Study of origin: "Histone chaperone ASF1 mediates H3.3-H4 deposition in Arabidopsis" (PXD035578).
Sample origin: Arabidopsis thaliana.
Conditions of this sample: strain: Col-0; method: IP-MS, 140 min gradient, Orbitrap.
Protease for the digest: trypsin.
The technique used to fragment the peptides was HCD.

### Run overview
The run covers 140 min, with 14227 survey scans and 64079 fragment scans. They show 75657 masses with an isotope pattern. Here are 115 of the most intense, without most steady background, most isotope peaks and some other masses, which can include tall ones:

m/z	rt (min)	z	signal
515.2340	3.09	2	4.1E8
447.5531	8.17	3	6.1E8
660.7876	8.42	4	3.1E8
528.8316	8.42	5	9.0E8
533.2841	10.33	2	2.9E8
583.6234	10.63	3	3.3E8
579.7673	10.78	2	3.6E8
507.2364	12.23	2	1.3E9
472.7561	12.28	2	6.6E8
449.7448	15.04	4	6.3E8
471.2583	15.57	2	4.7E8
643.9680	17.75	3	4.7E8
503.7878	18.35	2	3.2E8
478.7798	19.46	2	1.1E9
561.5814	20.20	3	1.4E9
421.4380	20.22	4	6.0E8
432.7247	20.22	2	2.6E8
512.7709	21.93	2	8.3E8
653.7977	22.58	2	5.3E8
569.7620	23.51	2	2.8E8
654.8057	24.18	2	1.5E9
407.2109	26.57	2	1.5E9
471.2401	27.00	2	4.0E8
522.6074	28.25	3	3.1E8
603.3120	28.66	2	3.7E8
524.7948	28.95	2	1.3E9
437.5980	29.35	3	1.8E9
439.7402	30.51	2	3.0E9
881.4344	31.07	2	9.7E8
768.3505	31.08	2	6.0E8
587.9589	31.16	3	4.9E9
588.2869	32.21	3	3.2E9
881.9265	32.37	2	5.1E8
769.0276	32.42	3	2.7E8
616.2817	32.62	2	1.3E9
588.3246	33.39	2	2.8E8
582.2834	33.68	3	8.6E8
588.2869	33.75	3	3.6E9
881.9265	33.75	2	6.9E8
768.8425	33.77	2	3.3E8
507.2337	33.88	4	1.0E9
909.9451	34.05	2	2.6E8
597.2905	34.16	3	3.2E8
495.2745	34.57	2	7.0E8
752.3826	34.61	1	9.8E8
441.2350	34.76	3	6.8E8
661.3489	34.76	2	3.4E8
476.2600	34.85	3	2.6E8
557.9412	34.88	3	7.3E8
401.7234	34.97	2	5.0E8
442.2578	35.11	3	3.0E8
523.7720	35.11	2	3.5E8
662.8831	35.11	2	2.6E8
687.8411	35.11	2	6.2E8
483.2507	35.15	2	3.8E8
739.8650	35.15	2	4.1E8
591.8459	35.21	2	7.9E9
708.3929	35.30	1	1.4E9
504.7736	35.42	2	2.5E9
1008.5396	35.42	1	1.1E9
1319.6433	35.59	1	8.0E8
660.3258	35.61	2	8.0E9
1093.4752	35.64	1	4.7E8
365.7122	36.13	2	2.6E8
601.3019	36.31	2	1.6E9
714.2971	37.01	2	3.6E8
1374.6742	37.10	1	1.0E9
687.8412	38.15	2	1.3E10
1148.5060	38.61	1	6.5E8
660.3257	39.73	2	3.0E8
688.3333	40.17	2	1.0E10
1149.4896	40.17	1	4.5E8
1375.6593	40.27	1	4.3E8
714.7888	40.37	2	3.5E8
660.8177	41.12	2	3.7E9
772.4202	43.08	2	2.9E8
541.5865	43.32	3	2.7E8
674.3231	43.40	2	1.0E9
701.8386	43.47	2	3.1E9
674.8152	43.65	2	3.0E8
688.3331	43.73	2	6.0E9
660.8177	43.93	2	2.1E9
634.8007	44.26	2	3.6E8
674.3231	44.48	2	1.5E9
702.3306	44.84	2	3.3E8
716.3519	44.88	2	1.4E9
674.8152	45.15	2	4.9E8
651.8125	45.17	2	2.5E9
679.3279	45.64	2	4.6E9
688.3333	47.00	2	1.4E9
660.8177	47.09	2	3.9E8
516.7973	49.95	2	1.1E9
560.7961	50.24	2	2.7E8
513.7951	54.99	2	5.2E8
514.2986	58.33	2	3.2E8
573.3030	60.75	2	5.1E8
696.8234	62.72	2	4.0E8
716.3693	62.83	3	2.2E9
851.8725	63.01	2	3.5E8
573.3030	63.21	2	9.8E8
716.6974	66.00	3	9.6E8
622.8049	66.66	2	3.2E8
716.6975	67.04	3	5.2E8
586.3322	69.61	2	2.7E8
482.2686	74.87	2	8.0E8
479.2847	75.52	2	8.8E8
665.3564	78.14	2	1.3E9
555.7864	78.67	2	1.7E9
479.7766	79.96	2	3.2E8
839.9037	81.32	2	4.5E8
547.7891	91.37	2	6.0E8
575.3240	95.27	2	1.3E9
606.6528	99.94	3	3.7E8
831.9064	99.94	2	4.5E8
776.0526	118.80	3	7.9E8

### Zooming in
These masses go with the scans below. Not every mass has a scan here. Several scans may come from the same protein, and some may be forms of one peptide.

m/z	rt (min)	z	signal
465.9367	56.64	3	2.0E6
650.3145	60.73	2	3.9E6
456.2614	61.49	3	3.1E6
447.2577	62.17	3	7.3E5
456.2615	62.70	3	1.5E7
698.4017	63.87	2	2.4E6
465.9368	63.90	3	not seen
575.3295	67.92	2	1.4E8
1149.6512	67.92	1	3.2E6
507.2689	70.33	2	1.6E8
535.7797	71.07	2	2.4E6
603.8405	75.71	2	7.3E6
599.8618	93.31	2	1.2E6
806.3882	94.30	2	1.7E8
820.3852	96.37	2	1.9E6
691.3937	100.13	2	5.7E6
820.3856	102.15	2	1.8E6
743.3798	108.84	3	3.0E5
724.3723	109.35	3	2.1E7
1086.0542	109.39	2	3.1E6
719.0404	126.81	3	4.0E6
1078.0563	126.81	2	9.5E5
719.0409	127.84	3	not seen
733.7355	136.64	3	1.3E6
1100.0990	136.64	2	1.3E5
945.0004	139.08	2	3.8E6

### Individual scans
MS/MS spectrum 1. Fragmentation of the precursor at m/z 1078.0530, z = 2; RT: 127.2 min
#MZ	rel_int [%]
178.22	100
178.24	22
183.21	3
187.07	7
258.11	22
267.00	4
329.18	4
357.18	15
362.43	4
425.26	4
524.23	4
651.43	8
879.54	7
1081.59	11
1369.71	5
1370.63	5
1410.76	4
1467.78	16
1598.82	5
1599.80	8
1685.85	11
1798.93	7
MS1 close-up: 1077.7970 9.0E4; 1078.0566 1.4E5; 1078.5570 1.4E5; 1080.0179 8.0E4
Interpretation: DAAVISMGTEVSDLDLLHIR
Estimated probability: 99%
Protein: Probable nucleolar protein 5-2 (NOP5-2, Q9MAB3)
Annotated peaks:
187.07  b2
258.11  b3
329.18  a4
357.18  b4
425.26  y3
651.43  y5
879.54  y7
1081.59  y9
1410.76  y12
1467.78  y13
1598.82  y14
1685.85  y15
1798.93  y16

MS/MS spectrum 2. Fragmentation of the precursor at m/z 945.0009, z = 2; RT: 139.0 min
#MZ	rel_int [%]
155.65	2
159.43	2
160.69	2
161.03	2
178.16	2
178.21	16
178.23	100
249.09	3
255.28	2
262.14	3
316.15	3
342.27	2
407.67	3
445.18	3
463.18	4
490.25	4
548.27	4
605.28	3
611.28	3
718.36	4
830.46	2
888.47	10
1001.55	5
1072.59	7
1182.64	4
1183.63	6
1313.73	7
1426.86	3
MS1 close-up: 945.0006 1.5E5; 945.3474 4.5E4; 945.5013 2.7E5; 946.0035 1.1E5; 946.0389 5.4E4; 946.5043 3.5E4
Interpretation: VDTM(ox)IIQAIGLLDDLDK
Estimated probability: 99%
Protein: Probable nucleolar protein 5-2 (NOP5-2, Q9MAB3) (or a close relative)
Annotated peaks:
262.14  y2
316.15  b3
445.18  b4-H2O
463.18  b4
490.25  y4
605.28  y5
718.36  y6
888.47  y8
1001.55  b9
1072.59  y10
1182.64  y11-H2O
1183.63  y11-NH3
1313.73  y12

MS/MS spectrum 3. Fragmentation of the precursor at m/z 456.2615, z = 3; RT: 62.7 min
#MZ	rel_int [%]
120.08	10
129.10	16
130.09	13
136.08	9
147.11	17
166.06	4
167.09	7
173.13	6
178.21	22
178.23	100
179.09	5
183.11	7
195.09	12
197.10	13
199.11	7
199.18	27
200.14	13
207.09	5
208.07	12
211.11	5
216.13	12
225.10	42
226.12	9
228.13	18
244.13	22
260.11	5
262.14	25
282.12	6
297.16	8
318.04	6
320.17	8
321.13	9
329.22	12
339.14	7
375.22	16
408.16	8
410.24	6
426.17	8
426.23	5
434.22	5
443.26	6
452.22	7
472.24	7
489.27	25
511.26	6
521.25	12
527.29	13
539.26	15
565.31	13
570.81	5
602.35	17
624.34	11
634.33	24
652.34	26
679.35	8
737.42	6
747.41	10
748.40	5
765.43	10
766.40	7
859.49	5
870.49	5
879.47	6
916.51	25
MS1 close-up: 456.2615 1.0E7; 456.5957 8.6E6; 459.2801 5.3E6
Interpretation: LISHGGSLLNLS(fo)K
Estimated probability: 90%
Protein: Probable nucleolar protein 5-2 (NOP5-2, Q9MAB3)
Annotated peaks:
129.10  y1-H2O
130.09  y1-NH3
147.11  y1
199.18  a2
244.13  y2-H2O
262.14  y2
282.12  int(SHG)
339.14  int(SHGG)
375.22  y3
472.24  y4-NH3
489.27  y4
527.29  y10++
565.31  b6
570.81  y11++
602.35  y5
624.34  a7
634.33  b7-H2O
652.34  b7
747.41  b8-H2O
765.43  b8
859.49  y8
916.51  y9

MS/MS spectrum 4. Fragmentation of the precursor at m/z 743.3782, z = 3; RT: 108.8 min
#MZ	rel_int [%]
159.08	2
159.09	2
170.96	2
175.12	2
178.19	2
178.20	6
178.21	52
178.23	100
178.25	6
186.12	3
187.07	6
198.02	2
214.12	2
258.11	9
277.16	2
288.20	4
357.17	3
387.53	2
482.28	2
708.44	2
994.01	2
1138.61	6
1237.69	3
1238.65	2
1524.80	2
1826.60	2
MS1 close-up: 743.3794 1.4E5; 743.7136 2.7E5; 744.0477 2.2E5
Relative to scan 1, this peptide measures about 73.02 Da heavier. The peaks in common include scan 1's b2, b3 and b4.
Interpretation: DAAVISM(ox)GTEVSDLDLLH(cam)IR
Estimated probability: 90%
Protein: Probable nucleolar protein 5-2 (NOP5-2, Q9MAB3)
Annotated peaks:
159.08  a2
175.12  y1
187.07  b2
258.11  b3
288.20  y2
357.17  b4
482.28  y3
1138.61  y9
1237.69  y10
1524.80  y13

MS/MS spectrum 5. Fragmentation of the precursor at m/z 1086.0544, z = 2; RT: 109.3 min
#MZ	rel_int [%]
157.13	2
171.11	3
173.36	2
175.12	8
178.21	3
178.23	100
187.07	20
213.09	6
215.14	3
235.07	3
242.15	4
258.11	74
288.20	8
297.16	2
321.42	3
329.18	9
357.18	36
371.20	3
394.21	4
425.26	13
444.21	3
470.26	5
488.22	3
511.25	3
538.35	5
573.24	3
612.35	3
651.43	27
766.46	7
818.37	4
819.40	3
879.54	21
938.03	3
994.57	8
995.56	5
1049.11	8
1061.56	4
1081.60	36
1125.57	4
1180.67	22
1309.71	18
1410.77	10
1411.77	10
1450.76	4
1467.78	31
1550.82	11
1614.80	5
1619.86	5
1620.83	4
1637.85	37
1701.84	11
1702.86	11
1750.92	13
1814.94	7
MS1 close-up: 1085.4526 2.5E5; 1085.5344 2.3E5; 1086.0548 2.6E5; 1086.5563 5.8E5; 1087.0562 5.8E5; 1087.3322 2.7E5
Compared with scan 4, the neutral mass is about 57.02 Da lighter. Shared peaks include that scan's b2, b3, b4, y1 and y2. Shifted by that mass: scan 4's y3 to 425.26, y9 to 1081.60, y10 to 1180.67, y13 to 1467.78.
Interpretation: DAAVISM(ox)GTEVSDLDLLHIR
Estimated probability: 99%
Protein: Probable nucleolar protein 5-2 (NOP5-2, Q9MAB3)
Annotated peaks:
171.11  int(AV)
175.12  y1
187.07  b2
235.07  int(SM(ox))
242.15  int(AAV)
258.11  b3
288.20  y2
329.18  a4
357.18  b4
425.26  y3
470.26  b5
538.35  y4
651.43  y5
766.46  y6
879.54  y7
994.57  y8
1081.60  y9
1180.67  y10
1309.71  y11
1410.77  y12
1411.77  y12 13C
1450.76  y13-NH3
1467.78  y13
1550.82  y14-CH4SO
1614.80  y14
1637.85  y15-CH4SO
1701.84  y15
1750.92  y16-CH4SO
1814.94  y16

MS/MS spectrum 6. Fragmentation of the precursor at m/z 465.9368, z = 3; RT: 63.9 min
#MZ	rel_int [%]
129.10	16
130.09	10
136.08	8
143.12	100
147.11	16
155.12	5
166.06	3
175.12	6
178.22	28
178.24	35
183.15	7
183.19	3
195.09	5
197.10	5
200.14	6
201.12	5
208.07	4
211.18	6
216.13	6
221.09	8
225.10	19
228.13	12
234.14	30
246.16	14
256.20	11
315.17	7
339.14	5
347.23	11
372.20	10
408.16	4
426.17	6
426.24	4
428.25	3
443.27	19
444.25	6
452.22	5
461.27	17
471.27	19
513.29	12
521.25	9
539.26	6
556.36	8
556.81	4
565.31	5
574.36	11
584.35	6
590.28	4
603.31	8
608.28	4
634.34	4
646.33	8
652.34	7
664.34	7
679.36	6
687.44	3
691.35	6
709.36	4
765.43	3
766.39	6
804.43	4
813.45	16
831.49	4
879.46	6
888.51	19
Interpretation: (cam)-LISHGGSLLNLSK
Estimated probability: 70%
Runners-up: other [30%]
Protein: Probable nucleolar protein 5-2 (NOP5-2, Q9MAB3), if the peptide is right
Annotated peaks:
129.10  y1-H2O
130.09  y1-NH3
143.12  a1
147.11  y1
195.09  int(HG)
197.10  int(SH-CO)
200.14  int(LN-CO)
201.12  int(IS)
216.13  y2-H2O
225.10  int(SH)
228.13  int(LN)
234.14  y2
256.20  a2
315.17  int(NLS)
339.14  int(SHGG)
347.23  y3
428.25  int(SLLN)
461.27  y4
513.29  y10++
556.81  y11++
565.31  b5
574.36  y5
687.44  y6
691.35  b7-H2O
709.36  b7
804.43  b8-H2O
831.49  y8
888.51  y9

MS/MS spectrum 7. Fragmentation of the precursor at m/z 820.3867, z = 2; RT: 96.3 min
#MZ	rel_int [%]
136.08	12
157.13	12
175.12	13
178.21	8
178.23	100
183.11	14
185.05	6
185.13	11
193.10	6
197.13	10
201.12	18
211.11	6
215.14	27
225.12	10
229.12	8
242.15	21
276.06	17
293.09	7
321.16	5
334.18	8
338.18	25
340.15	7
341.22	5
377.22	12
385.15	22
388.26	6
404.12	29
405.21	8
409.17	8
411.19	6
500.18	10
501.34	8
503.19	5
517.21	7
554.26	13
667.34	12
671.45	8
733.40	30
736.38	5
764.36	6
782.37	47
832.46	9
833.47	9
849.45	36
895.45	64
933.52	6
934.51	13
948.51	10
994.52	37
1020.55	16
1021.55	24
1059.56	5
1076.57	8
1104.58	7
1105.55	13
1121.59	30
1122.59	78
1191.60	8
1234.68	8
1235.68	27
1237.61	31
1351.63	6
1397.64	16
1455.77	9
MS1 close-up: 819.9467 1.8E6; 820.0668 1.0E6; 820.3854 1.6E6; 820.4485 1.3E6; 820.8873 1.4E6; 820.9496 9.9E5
Interpretation: ELC(cam)DQVLS(fo)LSEYR
Estimated probability: 90%
Protein: Probable nucleolar protein 5-2 (NOP5-2, Q9MAB3)
Annotated peaks:
136.08  immonium Y
175.12  y1
183.11  int(LS-H2O)
201.12  int(LS)
211.11  int(LS(fo)-H2O)
215.14  a2
225.12  b2-H2O
229.12  int(LS(fo))
276.06  int(C(cam)D)
321.16  y2-NH3
338.18  y2
341.22  int(QVL)
385.15  b3-H2O
404.12  int(C(cam)DQ)
500.18  b4-H2O
503.19  int(C(cam)DQV)
517.21  int(LC(cam)DQ)
554.26  y4
667.34  y5
764.36  y6-H2O
782.37  y6
895.45  y7
994.52  y8
1105.55  y9-NH3
1237.61  y10
1397.64  y11

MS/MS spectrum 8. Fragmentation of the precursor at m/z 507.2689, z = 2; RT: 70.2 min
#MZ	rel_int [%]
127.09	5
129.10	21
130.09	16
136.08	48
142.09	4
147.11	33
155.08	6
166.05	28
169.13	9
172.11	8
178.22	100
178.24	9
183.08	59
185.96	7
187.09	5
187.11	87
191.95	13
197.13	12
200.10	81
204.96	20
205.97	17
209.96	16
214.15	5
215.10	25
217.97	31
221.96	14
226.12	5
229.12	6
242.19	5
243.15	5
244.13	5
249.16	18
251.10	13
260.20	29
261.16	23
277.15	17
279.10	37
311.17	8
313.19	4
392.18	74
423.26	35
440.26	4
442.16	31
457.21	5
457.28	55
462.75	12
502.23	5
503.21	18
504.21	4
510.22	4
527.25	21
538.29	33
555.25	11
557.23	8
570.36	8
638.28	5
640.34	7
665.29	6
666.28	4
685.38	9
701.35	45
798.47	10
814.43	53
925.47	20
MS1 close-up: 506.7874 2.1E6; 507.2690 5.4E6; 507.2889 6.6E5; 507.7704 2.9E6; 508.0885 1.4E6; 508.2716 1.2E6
Interpretation: AQLYDYLK
Estimated probability: 99%
Protein: Probable nucleolar protein 5-2 (NOP5-2, Q9MAB3) (or a close relative)
Annotated peaks:
129.10  y1-H2O
130.09  y1-NH3
136.08  immonium Y
147.11  y1
172.11  a2
183.08  b2-NH3
200.10  b2
242.19  y2-H2O
260.20  y2
313.19  b3
392.18  int(LYD)
423.26  y3
442.16  int(YDY)
462.75  y7-H2O++
538.29  y4
555.25  int(LYDY)
701.35  y5
814.43  y6
925.47  y7-NH3

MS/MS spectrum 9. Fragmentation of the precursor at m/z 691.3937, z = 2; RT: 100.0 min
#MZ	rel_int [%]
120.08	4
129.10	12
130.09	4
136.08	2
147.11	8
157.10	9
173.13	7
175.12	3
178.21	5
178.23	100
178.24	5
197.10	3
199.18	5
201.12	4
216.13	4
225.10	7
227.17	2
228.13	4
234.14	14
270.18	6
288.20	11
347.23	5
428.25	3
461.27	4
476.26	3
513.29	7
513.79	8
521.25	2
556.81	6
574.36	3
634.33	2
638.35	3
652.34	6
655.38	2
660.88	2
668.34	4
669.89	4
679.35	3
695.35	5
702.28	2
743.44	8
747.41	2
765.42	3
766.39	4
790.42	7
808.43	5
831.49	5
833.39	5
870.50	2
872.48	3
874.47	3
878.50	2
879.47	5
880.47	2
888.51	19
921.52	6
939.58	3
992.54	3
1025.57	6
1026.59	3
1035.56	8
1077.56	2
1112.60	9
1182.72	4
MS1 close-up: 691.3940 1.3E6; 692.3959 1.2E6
Interpretation: (carb)-LISHGGSLLNLSK
Estimated probability: 85%
Runners-up: other [15%]
Protein: Probable nucleolar protein 5-2 (NOP5-2, Q9MAB3)
Annotated peaks:
129.10  a1
130.09  y1-NH3
147.11  y1
157.10  b1
216.13  y2-H2O
234.14  y2
270.18  b2
347.23  y3
428.25  int(SLLN)
461.27  y4
476.26  b4-H2O
513.29  y10++
513.79  y10++ 13C
556.81  y11++
574.36  y5
695.35  b7
790.42  b8-H2O
808.43  b8
831.49  y8
870.50  y9-H2O
888.51  y9
921.52  b9
1025.57  y10
1035.56  b10
1112.60  y11

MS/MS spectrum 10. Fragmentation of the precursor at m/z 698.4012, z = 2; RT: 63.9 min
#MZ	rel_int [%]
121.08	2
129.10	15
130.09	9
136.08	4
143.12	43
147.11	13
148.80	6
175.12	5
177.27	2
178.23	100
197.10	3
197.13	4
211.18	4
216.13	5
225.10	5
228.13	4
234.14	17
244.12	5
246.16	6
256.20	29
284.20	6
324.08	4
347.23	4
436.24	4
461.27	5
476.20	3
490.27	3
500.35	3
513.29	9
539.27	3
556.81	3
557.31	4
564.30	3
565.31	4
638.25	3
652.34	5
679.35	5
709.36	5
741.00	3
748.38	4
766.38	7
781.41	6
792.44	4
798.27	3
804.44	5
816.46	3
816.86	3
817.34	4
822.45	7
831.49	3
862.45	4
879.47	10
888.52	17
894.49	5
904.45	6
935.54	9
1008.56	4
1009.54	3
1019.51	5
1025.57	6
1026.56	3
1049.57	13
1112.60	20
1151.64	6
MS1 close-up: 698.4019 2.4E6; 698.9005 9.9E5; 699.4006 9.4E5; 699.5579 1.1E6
Compared with scan 9, the neutral mass is about 14.02 Da heavier. Shared peaks include that scan's y3, y4, y8, y9, y10, y10++, y11 and y11++. Moved by the same mass: scan 9's b2 to 284.20, b7 to 709.36, b8 to 822.45, b9 to 935.54, b10 to 1049.57.
Interpretation: (cam)-LISHGGSLLNLSK
Estimated probability: 70%
Runners-up: other [30%]
Protein: Probable nucleolar protein 5-2 (NOP5-2, Q9MAB3), if the peptide is right
Annotated peaks:
129.10  y1-H2O
130.09  y1-NH3
143.12  a1
147.11  y1
197.10  int(SH-CO)
216.13  y2-H2O
225.10  int(SH)
228.13  int(LN)
234.14  y2
256.20  a2
284.20  b2
347.23  y3
461.27  y4
490.27  b4-H2O
513.29  y10++
556.81  y11++
557.31  y11++ 13C
565.31  b5
709.36  b7
804.44  b8-H2O
822.45  b8
831.49  y8
888.52  y9
935.54  b9
1008.56  y10-NH3
1025.57  y10
1049.57  b10
1112.60  y11

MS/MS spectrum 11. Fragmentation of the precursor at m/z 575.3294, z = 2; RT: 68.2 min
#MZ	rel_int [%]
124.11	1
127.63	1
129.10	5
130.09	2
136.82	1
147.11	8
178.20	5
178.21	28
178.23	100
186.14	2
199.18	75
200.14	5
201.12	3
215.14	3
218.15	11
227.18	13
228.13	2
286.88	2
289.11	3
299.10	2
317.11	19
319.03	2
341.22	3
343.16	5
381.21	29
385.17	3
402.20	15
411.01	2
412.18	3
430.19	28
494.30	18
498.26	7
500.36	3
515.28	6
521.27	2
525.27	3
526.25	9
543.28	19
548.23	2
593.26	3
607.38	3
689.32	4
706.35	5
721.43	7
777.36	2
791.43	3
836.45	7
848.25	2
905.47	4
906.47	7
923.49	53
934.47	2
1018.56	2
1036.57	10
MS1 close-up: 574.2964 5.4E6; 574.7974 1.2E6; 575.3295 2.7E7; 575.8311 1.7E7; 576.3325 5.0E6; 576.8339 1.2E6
Interpretation: IISDNILYAK
Estimated probability: 99%
Protein: Probable nucleolar protein 5-2 (NOP5-2, Q9MAB3)
Annotated peaks:
129.10  y1-H2O
130.09  y1-NH3
147.11  y1
199.18  a2
200.14  y2-H2O
201.12  y2-NH3
218.15  y2
227.18  b2
228.13  int(NI)
299.10  int(SDN-H2O)
317.11  int(SDN)
341.22  int(NIL)
343.16  int(DNI)
381.21  y3
430.19  int(ISDN)
494.30  y4
515.28  a5
525.27  b5-H2O
526.25  b5-NH3
543.28  b5
607.38  y5
721.43  y6
836.45  y7
905.47  y8-H2O
906.47  y8-NH3
923.49  y8
1018.56  y9-H2O
1036.57  y9

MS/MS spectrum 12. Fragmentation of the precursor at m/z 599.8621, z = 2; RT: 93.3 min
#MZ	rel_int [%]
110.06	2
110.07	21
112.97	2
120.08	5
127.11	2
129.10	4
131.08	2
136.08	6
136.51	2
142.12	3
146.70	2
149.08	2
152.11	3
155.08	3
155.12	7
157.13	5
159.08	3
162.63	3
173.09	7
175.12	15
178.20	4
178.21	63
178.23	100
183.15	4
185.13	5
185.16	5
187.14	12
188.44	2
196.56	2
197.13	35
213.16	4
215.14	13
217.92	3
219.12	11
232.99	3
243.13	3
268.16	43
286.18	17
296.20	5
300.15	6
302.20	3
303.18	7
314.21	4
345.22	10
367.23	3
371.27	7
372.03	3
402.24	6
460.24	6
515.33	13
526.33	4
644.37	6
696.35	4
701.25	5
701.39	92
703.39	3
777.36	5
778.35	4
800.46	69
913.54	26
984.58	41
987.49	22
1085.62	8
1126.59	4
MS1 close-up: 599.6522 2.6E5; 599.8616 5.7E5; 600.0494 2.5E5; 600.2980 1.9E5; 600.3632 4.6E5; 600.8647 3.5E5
Interpretation: LTALVGELVGAR
Estimated probability: 99%
Protein: Probable nucleolar protein 5-2 (NOP5-2, Q9MAB3) (or a close relative)
Annotated peaks:
155.08  int(TA-H2O)
157.13  int(AL-CO)
173.09  int(TA)
175.12  y1
185.13  int(AL)
185.16  int(LV-CO)
187.14  a2
197.13  b2-H2O
213.16  int(LV)
215.14  b2
243.13  int(EL)
268.16  b3-H2O
286.18  b3
300.15  int(GEL)
303.18  y3
402.24  y4
515.33  y5
644.37  y6
701.39  y7
800.46  y8
913.54  y9
984.58  y10
1085.62  y11

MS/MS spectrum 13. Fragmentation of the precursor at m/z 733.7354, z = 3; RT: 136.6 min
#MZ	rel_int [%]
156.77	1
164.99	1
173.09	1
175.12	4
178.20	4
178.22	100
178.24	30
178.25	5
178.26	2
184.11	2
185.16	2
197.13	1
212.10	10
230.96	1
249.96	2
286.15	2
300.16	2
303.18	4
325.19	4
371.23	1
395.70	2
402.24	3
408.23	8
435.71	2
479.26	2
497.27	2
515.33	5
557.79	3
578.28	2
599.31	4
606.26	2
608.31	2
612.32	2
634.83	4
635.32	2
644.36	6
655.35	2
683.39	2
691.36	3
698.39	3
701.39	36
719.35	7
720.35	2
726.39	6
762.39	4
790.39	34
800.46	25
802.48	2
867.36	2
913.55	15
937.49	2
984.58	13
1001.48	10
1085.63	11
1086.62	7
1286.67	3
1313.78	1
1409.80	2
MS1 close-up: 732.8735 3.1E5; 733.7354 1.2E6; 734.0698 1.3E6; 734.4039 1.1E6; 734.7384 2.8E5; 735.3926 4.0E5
Against scan 12, this peptide measures about 1000.47 Da heavier. Shared peaks include scan 12's y3, y4, y5, y7, y8, y9, y10 and y11.
Interpretation: SRM(ox)NTIAPNLTALVGELVGAR
Estimated probability: 99%
Protein: Probable nucleolar protein 5-2 (NOP5-2, Q9MAB3) (or a close relative)
Annotated peaks:
173.09  int(TA)
175.12  y1
184.11  int(PN-CO)
212.10  int(PN)
286.15  y3-NH3
300.16  int(GEL)
303.18  y3
325.19  int(PNL)
395.70  b7++
402.24  y4
435.71  b8-NH3++
497.27  int(PNLTA)
515.33  y5
557.79  b10++
599.31  b11-H2O++
606.26  b5
608.31  b11++
634.83  b12-H2O++
635.32  b12-NH3++
683.39  y7-H2O
691.36  a6
701.39  y7
719.35  b6
726.39  b7-CH4SO
762.39  a7
790.39  b7
800.46  y8
913.55  y9
937.49  b9-CH4SO
984.58  y10
1001.48  b9
1085.63  y11
1409.80  y14

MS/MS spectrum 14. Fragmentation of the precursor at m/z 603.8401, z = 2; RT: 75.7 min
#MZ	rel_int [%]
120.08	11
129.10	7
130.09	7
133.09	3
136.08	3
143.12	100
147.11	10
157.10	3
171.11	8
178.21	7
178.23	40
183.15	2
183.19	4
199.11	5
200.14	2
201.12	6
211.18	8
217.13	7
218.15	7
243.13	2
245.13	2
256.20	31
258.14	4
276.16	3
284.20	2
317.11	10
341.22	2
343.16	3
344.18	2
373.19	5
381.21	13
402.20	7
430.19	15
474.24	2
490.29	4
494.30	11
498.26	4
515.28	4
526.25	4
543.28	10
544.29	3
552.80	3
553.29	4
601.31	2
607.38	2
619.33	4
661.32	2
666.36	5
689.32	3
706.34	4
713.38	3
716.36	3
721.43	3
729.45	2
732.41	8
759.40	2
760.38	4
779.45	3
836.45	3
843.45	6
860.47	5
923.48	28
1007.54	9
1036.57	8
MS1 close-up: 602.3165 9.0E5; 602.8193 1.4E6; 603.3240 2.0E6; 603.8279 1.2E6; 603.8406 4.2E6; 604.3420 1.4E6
Against scan 11, this peptide measures about 57.02 Da heavier. Shared peaks include that scan's y2, y3, y4, y5, y6, y7, y8 and y9. Shifted by that mass: scan 11's b2 to 284.20.
Interpretation: (cam)-IISDNILYAK
Estimated probability: 90%
Protein: Probable nucleolar protein 5-2 (NOP5-2, Q9MAB3)
Annotated peaks:
129.10  y1-H2O
130.09  y1-NH3
136.08  immonium Y
143.12  a1
147.11  y1
171.11  b1
200.14  y2-H2O
201.12  y2-NH3
218.15  y2
256.20  a2
284.20  b2
317.11  int(SDN)
341.22  int(NIL)
343.16  int(DNI)
381.21  y3
430.19  int(ISDN)
494.30  y4
607.38  y5
713.38  b6
721.43  y6
836.45  y7
923.48  y8
1036.57  y9

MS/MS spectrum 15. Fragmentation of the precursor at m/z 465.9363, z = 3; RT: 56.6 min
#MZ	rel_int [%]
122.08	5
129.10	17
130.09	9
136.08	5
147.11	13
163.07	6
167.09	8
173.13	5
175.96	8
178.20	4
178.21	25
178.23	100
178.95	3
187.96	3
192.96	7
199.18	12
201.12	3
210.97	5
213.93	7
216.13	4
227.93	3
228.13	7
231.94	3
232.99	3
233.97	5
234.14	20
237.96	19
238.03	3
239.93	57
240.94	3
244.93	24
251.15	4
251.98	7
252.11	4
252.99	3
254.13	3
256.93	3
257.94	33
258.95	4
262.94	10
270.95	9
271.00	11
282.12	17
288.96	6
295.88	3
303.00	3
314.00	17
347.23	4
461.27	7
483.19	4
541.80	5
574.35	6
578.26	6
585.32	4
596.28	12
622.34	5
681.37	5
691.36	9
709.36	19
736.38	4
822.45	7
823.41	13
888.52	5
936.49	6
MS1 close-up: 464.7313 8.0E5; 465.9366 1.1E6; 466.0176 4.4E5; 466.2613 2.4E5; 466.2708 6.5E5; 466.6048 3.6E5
Against scan 9, the neutral mass is about 14.01 Da heavier. Shared peaks include that scan's y1, y2, y3, y4, y5 and y9. Shifted by that mass: that scan's b7 to 709.36, b8 to 822.45.
Interpretation: LISH(cam)GGSLLNLSK
Estimated probability: 70%
Runners-up: other [30%]
Protein: Probable nucleolar protein 5-2 (NOP5-2, Q9MAB3), if the peptide is right
Annotated peaks:
129.10  y1-H2O
130.09  y1-NH3
147.11  y1
199.18  a2
216.13  y2-H2O
234.14  y2
347.23  y3
461.27  y4
541.80  y10++
574.35  y5
585.32  y11++
622.34  b6
681.37  a7
691.36  b7-H2O
709.36  b7
822.45  b8
888.52  y9

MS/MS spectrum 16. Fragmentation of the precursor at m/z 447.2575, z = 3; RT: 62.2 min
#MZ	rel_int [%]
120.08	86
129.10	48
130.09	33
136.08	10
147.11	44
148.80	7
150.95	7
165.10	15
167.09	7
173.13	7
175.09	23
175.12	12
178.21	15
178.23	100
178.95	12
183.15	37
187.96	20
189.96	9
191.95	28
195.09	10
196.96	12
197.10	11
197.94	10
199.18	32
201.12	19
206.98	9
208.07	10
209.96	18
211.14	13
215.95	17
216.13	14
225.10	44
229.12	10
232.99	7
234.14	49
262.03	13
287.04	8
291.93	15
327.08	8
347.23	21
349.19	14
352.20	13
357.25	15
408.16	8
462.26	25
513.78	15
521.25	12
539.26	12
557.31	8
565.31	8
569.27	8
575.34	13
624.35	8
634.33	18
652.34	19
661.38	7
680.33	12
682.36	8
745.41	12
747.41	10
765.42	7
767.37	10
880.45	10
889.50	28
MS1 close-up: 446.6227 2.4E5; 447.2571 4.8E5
Against scan 3, this peptide measures about 27.01 Da lighter. The peaks in common include scan 3's b6, b7, b8 and y1. Shifted by that mass, divided by the ion's charge: that scan's y4 to 462.26, y5 to 575.34, y9 to 889.50, y10++ to 513.78.
Interpretation: LISHGGSLLN(deam)LSK
Estimated probability: 99%
Protein: Probable nucleolar protein 5-2 (NOP5-2, Q9MAB3)
Annotated peaks:
129.10  y1-H2O
130.09  y1-NH3
147.11  y1
199.18  a2
216.13  y2-H2O
234.14  y2
347.23  y3
462.26  y4
513.78  y10++
565.31  b6
575.34  y5
624.35  a7
634.33  b7-H2O
652.34  b7
747.41  b8-H2O
765.42  b8
889.50  y9

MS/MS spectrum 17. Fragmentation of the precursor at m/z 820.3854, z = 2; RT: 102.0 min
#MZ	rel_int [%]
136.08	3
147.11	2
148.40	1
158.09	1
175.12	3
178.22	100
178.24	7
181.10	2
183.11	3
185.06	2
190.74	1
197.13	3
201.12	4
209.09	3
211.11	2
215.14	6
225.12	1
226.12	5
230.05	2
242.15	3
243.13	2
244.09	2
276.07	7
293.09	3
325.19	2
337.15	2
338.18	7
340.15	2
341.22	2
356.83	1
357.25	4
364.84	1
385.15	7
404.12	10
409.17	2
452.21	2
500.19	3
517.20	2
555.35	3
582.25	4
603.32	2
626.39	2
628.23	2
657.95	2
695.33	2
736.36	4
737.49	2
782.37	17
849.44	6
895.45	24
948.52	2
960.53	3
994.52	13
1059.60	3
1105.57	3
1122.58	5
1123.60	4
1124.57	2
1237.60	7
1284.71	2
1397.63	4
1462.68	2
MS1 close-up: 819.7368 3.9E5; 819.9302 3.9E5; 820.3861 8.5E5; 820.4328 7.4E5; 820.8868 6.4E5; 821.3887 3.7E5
The same precursor as scan 7, but 6 min later. A modification may sit on another residue here, which would move the fragments between the two sites. Recurring here: that scan's y1, y2, y6, y7, y8, y10 and y11.
Interpretation: ELC(cam)DQVLSLS(fo)EYR
Estimated probability: 90%
Protein: Probable nucleolar protein 5-2 (NOP5-2, Q9MAB3)
Annotated peaks:
136.08  immonium Y
158.09  y1-NH3
175.12  y1
215.14  a2
225.12  b2-H2O
243.13  b2
338.18  y2
341.22  int(QVL)
385.15  b3-H2O
404.12  int(C(cam)DQ)
500.19  b4-H2O
582.25  y4
628.23  b5-H2O
695.33  y5
782.37  y6
895.45  y7
994.52  y8
1122.58  y9
1237.60  y10
1397.63  y11

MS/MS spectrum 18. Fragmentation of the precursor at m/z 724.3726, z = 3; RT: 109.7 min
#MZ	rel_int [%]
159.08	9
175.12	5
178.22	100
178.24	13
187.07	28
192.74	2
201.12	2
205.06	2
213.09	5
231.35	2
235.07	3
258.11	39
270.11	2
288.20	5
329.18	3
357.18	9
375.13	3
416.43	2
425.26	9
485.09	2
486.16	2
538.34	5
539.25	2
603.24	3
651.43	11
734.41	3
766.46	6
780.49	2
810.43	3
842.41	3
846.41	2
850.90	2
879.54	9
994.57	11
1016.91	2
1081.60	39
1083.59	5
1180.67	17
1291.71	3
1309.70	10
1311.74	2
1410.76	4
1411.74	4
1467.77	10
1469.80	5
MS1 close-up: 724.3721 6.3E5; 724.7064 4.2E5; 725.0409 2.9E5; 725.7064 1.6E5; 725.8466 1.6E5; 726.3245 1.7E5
Same neutral mass as scan 5, at another charge and at about the same time. Shared peaks include that scan's y6, y7, y8, y9, y10, y11, y12 and y13.
Interpretation: DAAVISM(ox)GTEVSDLDLLHIR
Estimated probability: 99%
Protein: Probable nucleolar protein 5-2 (NOP5-2, Q9MAB3)
Annotated peaks:
159.08  a2
175.12  y1
187.07  b2
201.12  int(IS)
205.06  int(M(ox)G)
235.07  int(SM(ox))
258.11  b3
288.20  y2
329.18  a4
357.18  b4
425.26  y3
538.34  y4
651.43  y5
766.46  y6
842.41  y15-H2O++
879.54  y7
994.57  y8
1081.60  y9
1180.67  y10
1291.71  y11-H2O
1309.70  y11
1410.76  y12
1467.77  y13

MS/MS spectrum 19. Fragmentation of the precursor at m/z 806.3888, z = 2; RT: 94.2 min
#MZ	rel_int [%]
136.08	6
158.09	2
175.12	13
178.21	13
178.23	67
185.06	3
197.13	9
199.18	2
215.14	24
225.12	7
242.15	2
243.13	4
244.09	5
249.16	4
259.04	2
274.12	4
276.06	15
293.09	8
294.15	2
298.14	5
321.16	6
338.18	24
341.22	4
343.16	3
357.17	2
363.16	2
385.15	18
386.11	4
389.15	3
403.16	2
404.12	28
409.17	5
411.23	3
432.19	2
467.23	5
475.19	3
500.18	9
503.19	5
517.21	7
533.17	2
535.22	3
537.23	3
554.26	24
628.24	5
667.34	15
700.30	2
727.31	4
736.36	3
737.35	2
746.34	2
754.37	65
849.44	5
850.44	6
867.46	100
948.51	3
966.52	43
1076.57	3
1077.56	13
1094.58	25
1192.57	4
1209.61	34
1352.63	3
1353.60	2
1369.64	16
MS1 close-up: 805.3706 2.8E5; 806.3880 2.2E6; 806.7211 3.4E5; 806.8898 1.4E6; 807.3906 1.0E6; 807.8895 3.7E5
Against scan 17, this peptide measures about 27.99 Da lighter. The peaks in common include that scan's b2, y1 and y2. Shifted by that mass: scan 17's y4 to 554.26, y5 to 667.34, y6 to 754.37, y7 to 867.46, y8 to 966.52.
Interpretation: ELC(cam)DQVLSLSEYR
Estimated probability: 99%
Protein: Probable nucleolar protein 5-2 (NOP5-2, Q9MAB3)
Annotated peaks:
136.08  immonium Y
158.09  y1-NH3
175.12  y1
215.14  a2
225.12  b2-H2O
243.13  b2
244.09  int(DQ)
274.12  int(LC(cam))
276.06  int(C(cam)D)
321.16  y2-NH3
338.18  y2
341.22  int(QVL)
343.16  int(DQV)
385.15  b3-H2O
389.15  int(LC(cam)D)
403.16  b3
404.12  int(C(cam)DQ)
467.23  y3
500.18  b4-H2O
503.19  int(C(cam)DQV)
517.21  int(LC(cam)DQ)
537.23  y4-NH3
554.26  y4
628.24  b5-H2O
667.34  y5
727.31  b6-H2O
736.36  y6-H2O
737.35  y6-NH3
754.37  y6
849.44  y7-H2O
867.46  y7
948.51  y8-H2O
966.52  y8
1076.57  y9-H2O
1077.56  y9-NH3
1094.58  y9
1192.57  y10-NH3
1209.61  y10
1352.63  y11-NH3
1369.64  y11

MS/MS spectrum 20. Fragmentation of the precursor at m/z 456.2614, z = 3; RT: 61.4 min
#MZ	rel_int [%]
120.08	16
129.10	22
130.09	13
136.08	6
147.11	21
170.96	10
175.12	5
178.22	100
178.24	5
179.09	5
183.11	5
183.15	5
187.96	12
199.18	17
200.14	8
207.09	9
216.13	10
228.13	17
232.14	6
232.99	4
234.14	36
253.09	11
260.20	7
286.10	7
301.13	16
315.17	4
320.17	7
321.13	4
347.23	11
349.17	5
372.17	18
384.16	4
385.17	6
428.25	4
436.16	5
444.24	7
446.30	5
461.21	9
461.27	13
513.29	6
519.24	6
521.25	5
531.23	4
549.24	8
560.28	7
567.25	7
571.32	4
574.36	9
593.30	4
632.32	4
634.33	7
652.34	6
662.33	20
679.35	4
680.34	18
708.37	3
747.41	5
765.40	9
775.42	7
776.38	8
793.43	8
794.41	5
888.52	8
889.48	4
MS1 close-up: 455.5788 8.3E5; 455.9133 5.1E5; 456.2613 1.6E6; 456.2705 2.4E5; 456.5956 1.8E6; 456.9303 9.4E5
Against scan 9, the neutral mass is about 15.01 Da lighter. The peaks in common include scan 9's y1, y2, y3, y4, y5, y9 and y10++. Moved by the same mass: that scan's b7 to 680.34, b8 to 793.43.
Interpretation: (fo)-LISHGGSLLNLSK
Estimated probability: 60%
Runners-up: LIS(fo)HGGSLLNLSK [30%]
Protein: Probable nucleolar protein 5-2 (NOP5-2, Q9MAB3)
Annotated peaks (first sequence):
129.10  y1-H2O
130.09  y1-NH3
147.11  y1
216.13  y2-H2O
234.14  y2
315.17  int(NLS)
347.23  y3
444.24  y4-NH3
461.27  y4
513.29  y10++
574.36  y5
593.30  b6
652.34  a7
662.33  b7-H2O
680.34  b7
775.42  b8-H2O
793.43  b8
888.52  y9

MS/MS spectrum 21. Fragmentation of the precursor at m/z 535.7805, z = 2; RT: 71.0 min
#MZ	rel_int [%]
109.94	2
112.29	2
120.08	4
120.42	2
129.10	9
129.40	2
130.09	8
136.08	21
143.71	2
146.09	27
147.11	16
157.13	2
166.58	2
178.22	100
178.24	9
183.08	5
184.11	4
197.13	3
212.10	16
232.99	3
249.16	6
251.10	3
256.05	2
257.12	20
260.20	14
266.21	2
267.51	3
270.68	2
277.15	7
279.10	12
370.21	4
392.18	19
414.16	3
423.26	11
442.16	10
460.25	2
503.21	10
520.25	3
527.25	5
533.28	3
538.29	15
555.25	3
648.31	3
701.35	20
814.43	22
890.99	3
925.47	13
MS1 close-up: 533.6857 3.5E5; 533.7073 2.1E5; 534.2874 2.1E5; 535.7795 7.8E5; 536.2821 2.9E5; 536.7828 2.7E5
Against scan 8, this peptide measures about 57.02 Da heavier. Recurring here: scan 8's y1, y2, y3, y4, y5 and y6. Shifted by that mass: that scan's b2 to 257.12, b3 to 370.21.
Interpretation: (cam)-AQLYDYLK
Estimated probability: 75%
Runners-up: other [25%]
Protein: Probable nucleolar protein 5-2 (NOP5-2, Q9MAB3) (or a close relative), if the peptide is right
Annotated peaks:
129.10  y1-H2O
130.09  y1-NH3
136.08  immonium Y
147.11  y1
257.12  b2
260.20  y2
370.21  b3
392.18  int(LYD)
423.26  y3
442.16  int(YDY)
533.28  b4
538.29  y4
555.25  int(LYDY)
648.31  b5
701.35  y5
814.43  y6
925.47  y7-NH3

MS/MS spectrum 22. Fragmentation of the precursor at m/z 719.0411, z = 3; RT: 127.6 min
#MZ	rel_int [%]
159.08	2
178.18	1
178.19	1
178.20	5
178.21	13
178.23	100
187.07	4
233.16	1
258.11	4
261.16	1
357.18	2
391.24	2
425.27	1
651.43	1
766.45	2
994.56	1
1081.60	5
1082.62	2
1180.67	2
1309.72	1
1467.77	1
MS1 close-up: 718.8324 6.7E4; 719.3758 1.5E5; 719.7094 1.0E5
The same neutral mass as scan 1, in a different charge state and at about the same time. Shared peaks include that scan's b2, b3, b4, y3, y5, y9 and y13.
Interpretation: DAAVISMGTEVSDLDLLHIR
Estimated probability: 99%
Protein: Probable nucleolar protein 5-2 (NOP5-2, Q9MAB3)
Annotated peaks:
159.08  a2
187.07  b2
258.11  b3
261.16  y4-NH3++
357.18  b4
425.27  y3
651.43  y5
766.45  y6
994.56  y8
1081.60  y9
1180.67  y10
1309.72  y11
1467.77  y13

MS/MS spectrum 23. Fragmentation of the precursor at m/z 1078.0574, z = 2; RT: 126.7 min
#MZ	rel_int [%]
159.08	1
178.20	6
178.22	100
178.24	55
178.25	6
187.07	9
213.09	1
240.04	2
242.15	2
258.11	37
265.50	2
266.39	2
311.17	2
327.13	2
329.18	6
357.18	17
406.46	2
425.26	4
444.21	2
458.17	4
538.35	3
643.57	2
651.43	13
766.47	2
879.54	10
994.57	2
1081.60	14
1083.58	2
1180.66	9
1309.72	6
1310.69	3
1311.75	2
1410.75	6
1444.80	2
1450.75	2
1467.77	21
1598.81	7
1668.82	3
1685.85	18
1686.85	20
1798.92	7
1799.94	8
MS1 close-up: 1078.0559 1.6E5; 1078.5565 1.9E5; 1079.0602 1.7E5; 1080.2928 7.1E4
The same neutral mass as scan 22, in a different charge state. The peaks in common include that scan's y3, y5, y6, y8, y9, y10, y11 and y13.
Interpretation: DAAVISMGTEVSDLDLLHIR
Estimated probability: 99%
Protein: Probable nucleolar protein 5-2 (NOP5-2, Q9MAB3)
Annotated peaks:
159.08  a2
187.07  b2
242.15  int(AAV)
258.11  b3
329.18  a4
357.18  b4
425.26  y3
538.35  y4
651.43  y5
766.47  y6
879.54  y7
994.57  y8
1081.60  y9
1180.66  y10
1309.72  y11
1410.75  y12
1450.75  y13-NH3
1467.77  y13
1598.81  y14
1668.82  y15-NH3
1685.85  y15
1686.85  y15 13C
1798.92  y16
1799.94  y16 13C

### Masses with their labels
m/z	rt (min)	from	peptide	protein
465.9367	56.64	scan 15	LISH(cam)GGSLLNLSK (uncertain)	NOP5-2, if the peptide is right
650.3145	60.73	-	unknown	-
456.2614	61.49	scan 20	(fo)-LISHGGSLLNLSK (site uncertain)	NOP5-2
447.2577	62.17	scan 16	LISHGGSLLN(deam)LSK	NOP5-2
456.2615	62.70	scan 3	LISHGGSLLNLS(fo)K	NOP5-2
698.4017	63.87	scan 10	(cam)-LISHGGSLLNLSK (uncertain)	NOP5-2, if the peptide is right
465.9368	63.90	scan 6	(cam)-LISHGGSLLNLSK (uncertain)	NOP5-2, if the peptide is right
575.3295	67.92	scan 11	IISDNILYAK	NOP5-2
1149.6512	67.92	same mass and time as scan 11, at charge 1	IISDNILYAK	NOP5-2
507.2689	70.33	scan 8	AQLYDYLK	NOP5-2 (or a close relative)
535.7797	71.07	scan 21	(cam)-AQLYDYLK (uncertain)	NOP5-2 (or a close relative), if the peptide is right
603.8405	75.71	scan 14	(cam)-IISDNILYAK	NOP5-2
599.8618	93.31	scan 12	LTALVGELVGAR	NOP5-2 (or a close relative)
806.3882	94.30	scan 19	ELC(cam)DQVLSLSEYR	NOP5-2
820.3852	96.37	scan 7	ELC(cam)DQVLS(fo)LSEYR	NOP5-2
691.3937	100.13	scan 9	(carb)-LISHGGSLLNLSK	NOP5-2
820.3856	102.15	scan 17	ELC(cam)DQVLSLS(fo)EYR	NOP5-2
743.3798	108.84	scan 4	DAAVISM(ox)GTEVSDLDLLH(cam)IR	NOP5-2
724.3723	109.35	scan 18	DAAVISM(ox)GTEVSDLDLLHIR	NOP5-2
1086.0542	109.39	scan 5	DAAVISM(ox)GTEVSDLDLLHIR	NOP5-2
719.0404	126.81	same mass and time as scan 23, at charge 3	DAAVISMGTEVSDLDLLHIR	NOP5-2
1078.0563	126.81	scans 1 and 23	DAAVISMGTEVSDLDLLHIR	NOP5-2
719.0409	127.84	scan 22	DAAVISMGTEVSDLDLLHIR	NOP5-2
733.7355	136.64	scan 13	SRM(ox)NTIAPNLTALVGELVGAR	NOP5-2 (or a close relative)
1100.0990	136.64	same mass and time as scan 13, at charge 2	SRM(ox)NTIAPNLTALVGELVGAR	NOP5-2 (or a close relative)
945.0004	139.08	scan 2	VDTM(ox)IIQAIGLLDDLDK	NOP5-2 (or a close relative)

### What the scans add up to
- Scans 1, 2, 3, 4, 5, 7, 8, 9, 11, 12, 13, 14, 16, 17, 18, 19, 20, 22 and 23: 8 peptides of Probable nucleolar protein 5-2 (NOP5-2, Q9MAB3). These scans cover residues 157-173, 196-205 and 235-309 of its 533 residues. 4 of the peptides could also come from a close relative. Scans 6, 10, 15 and 21 may belong here too.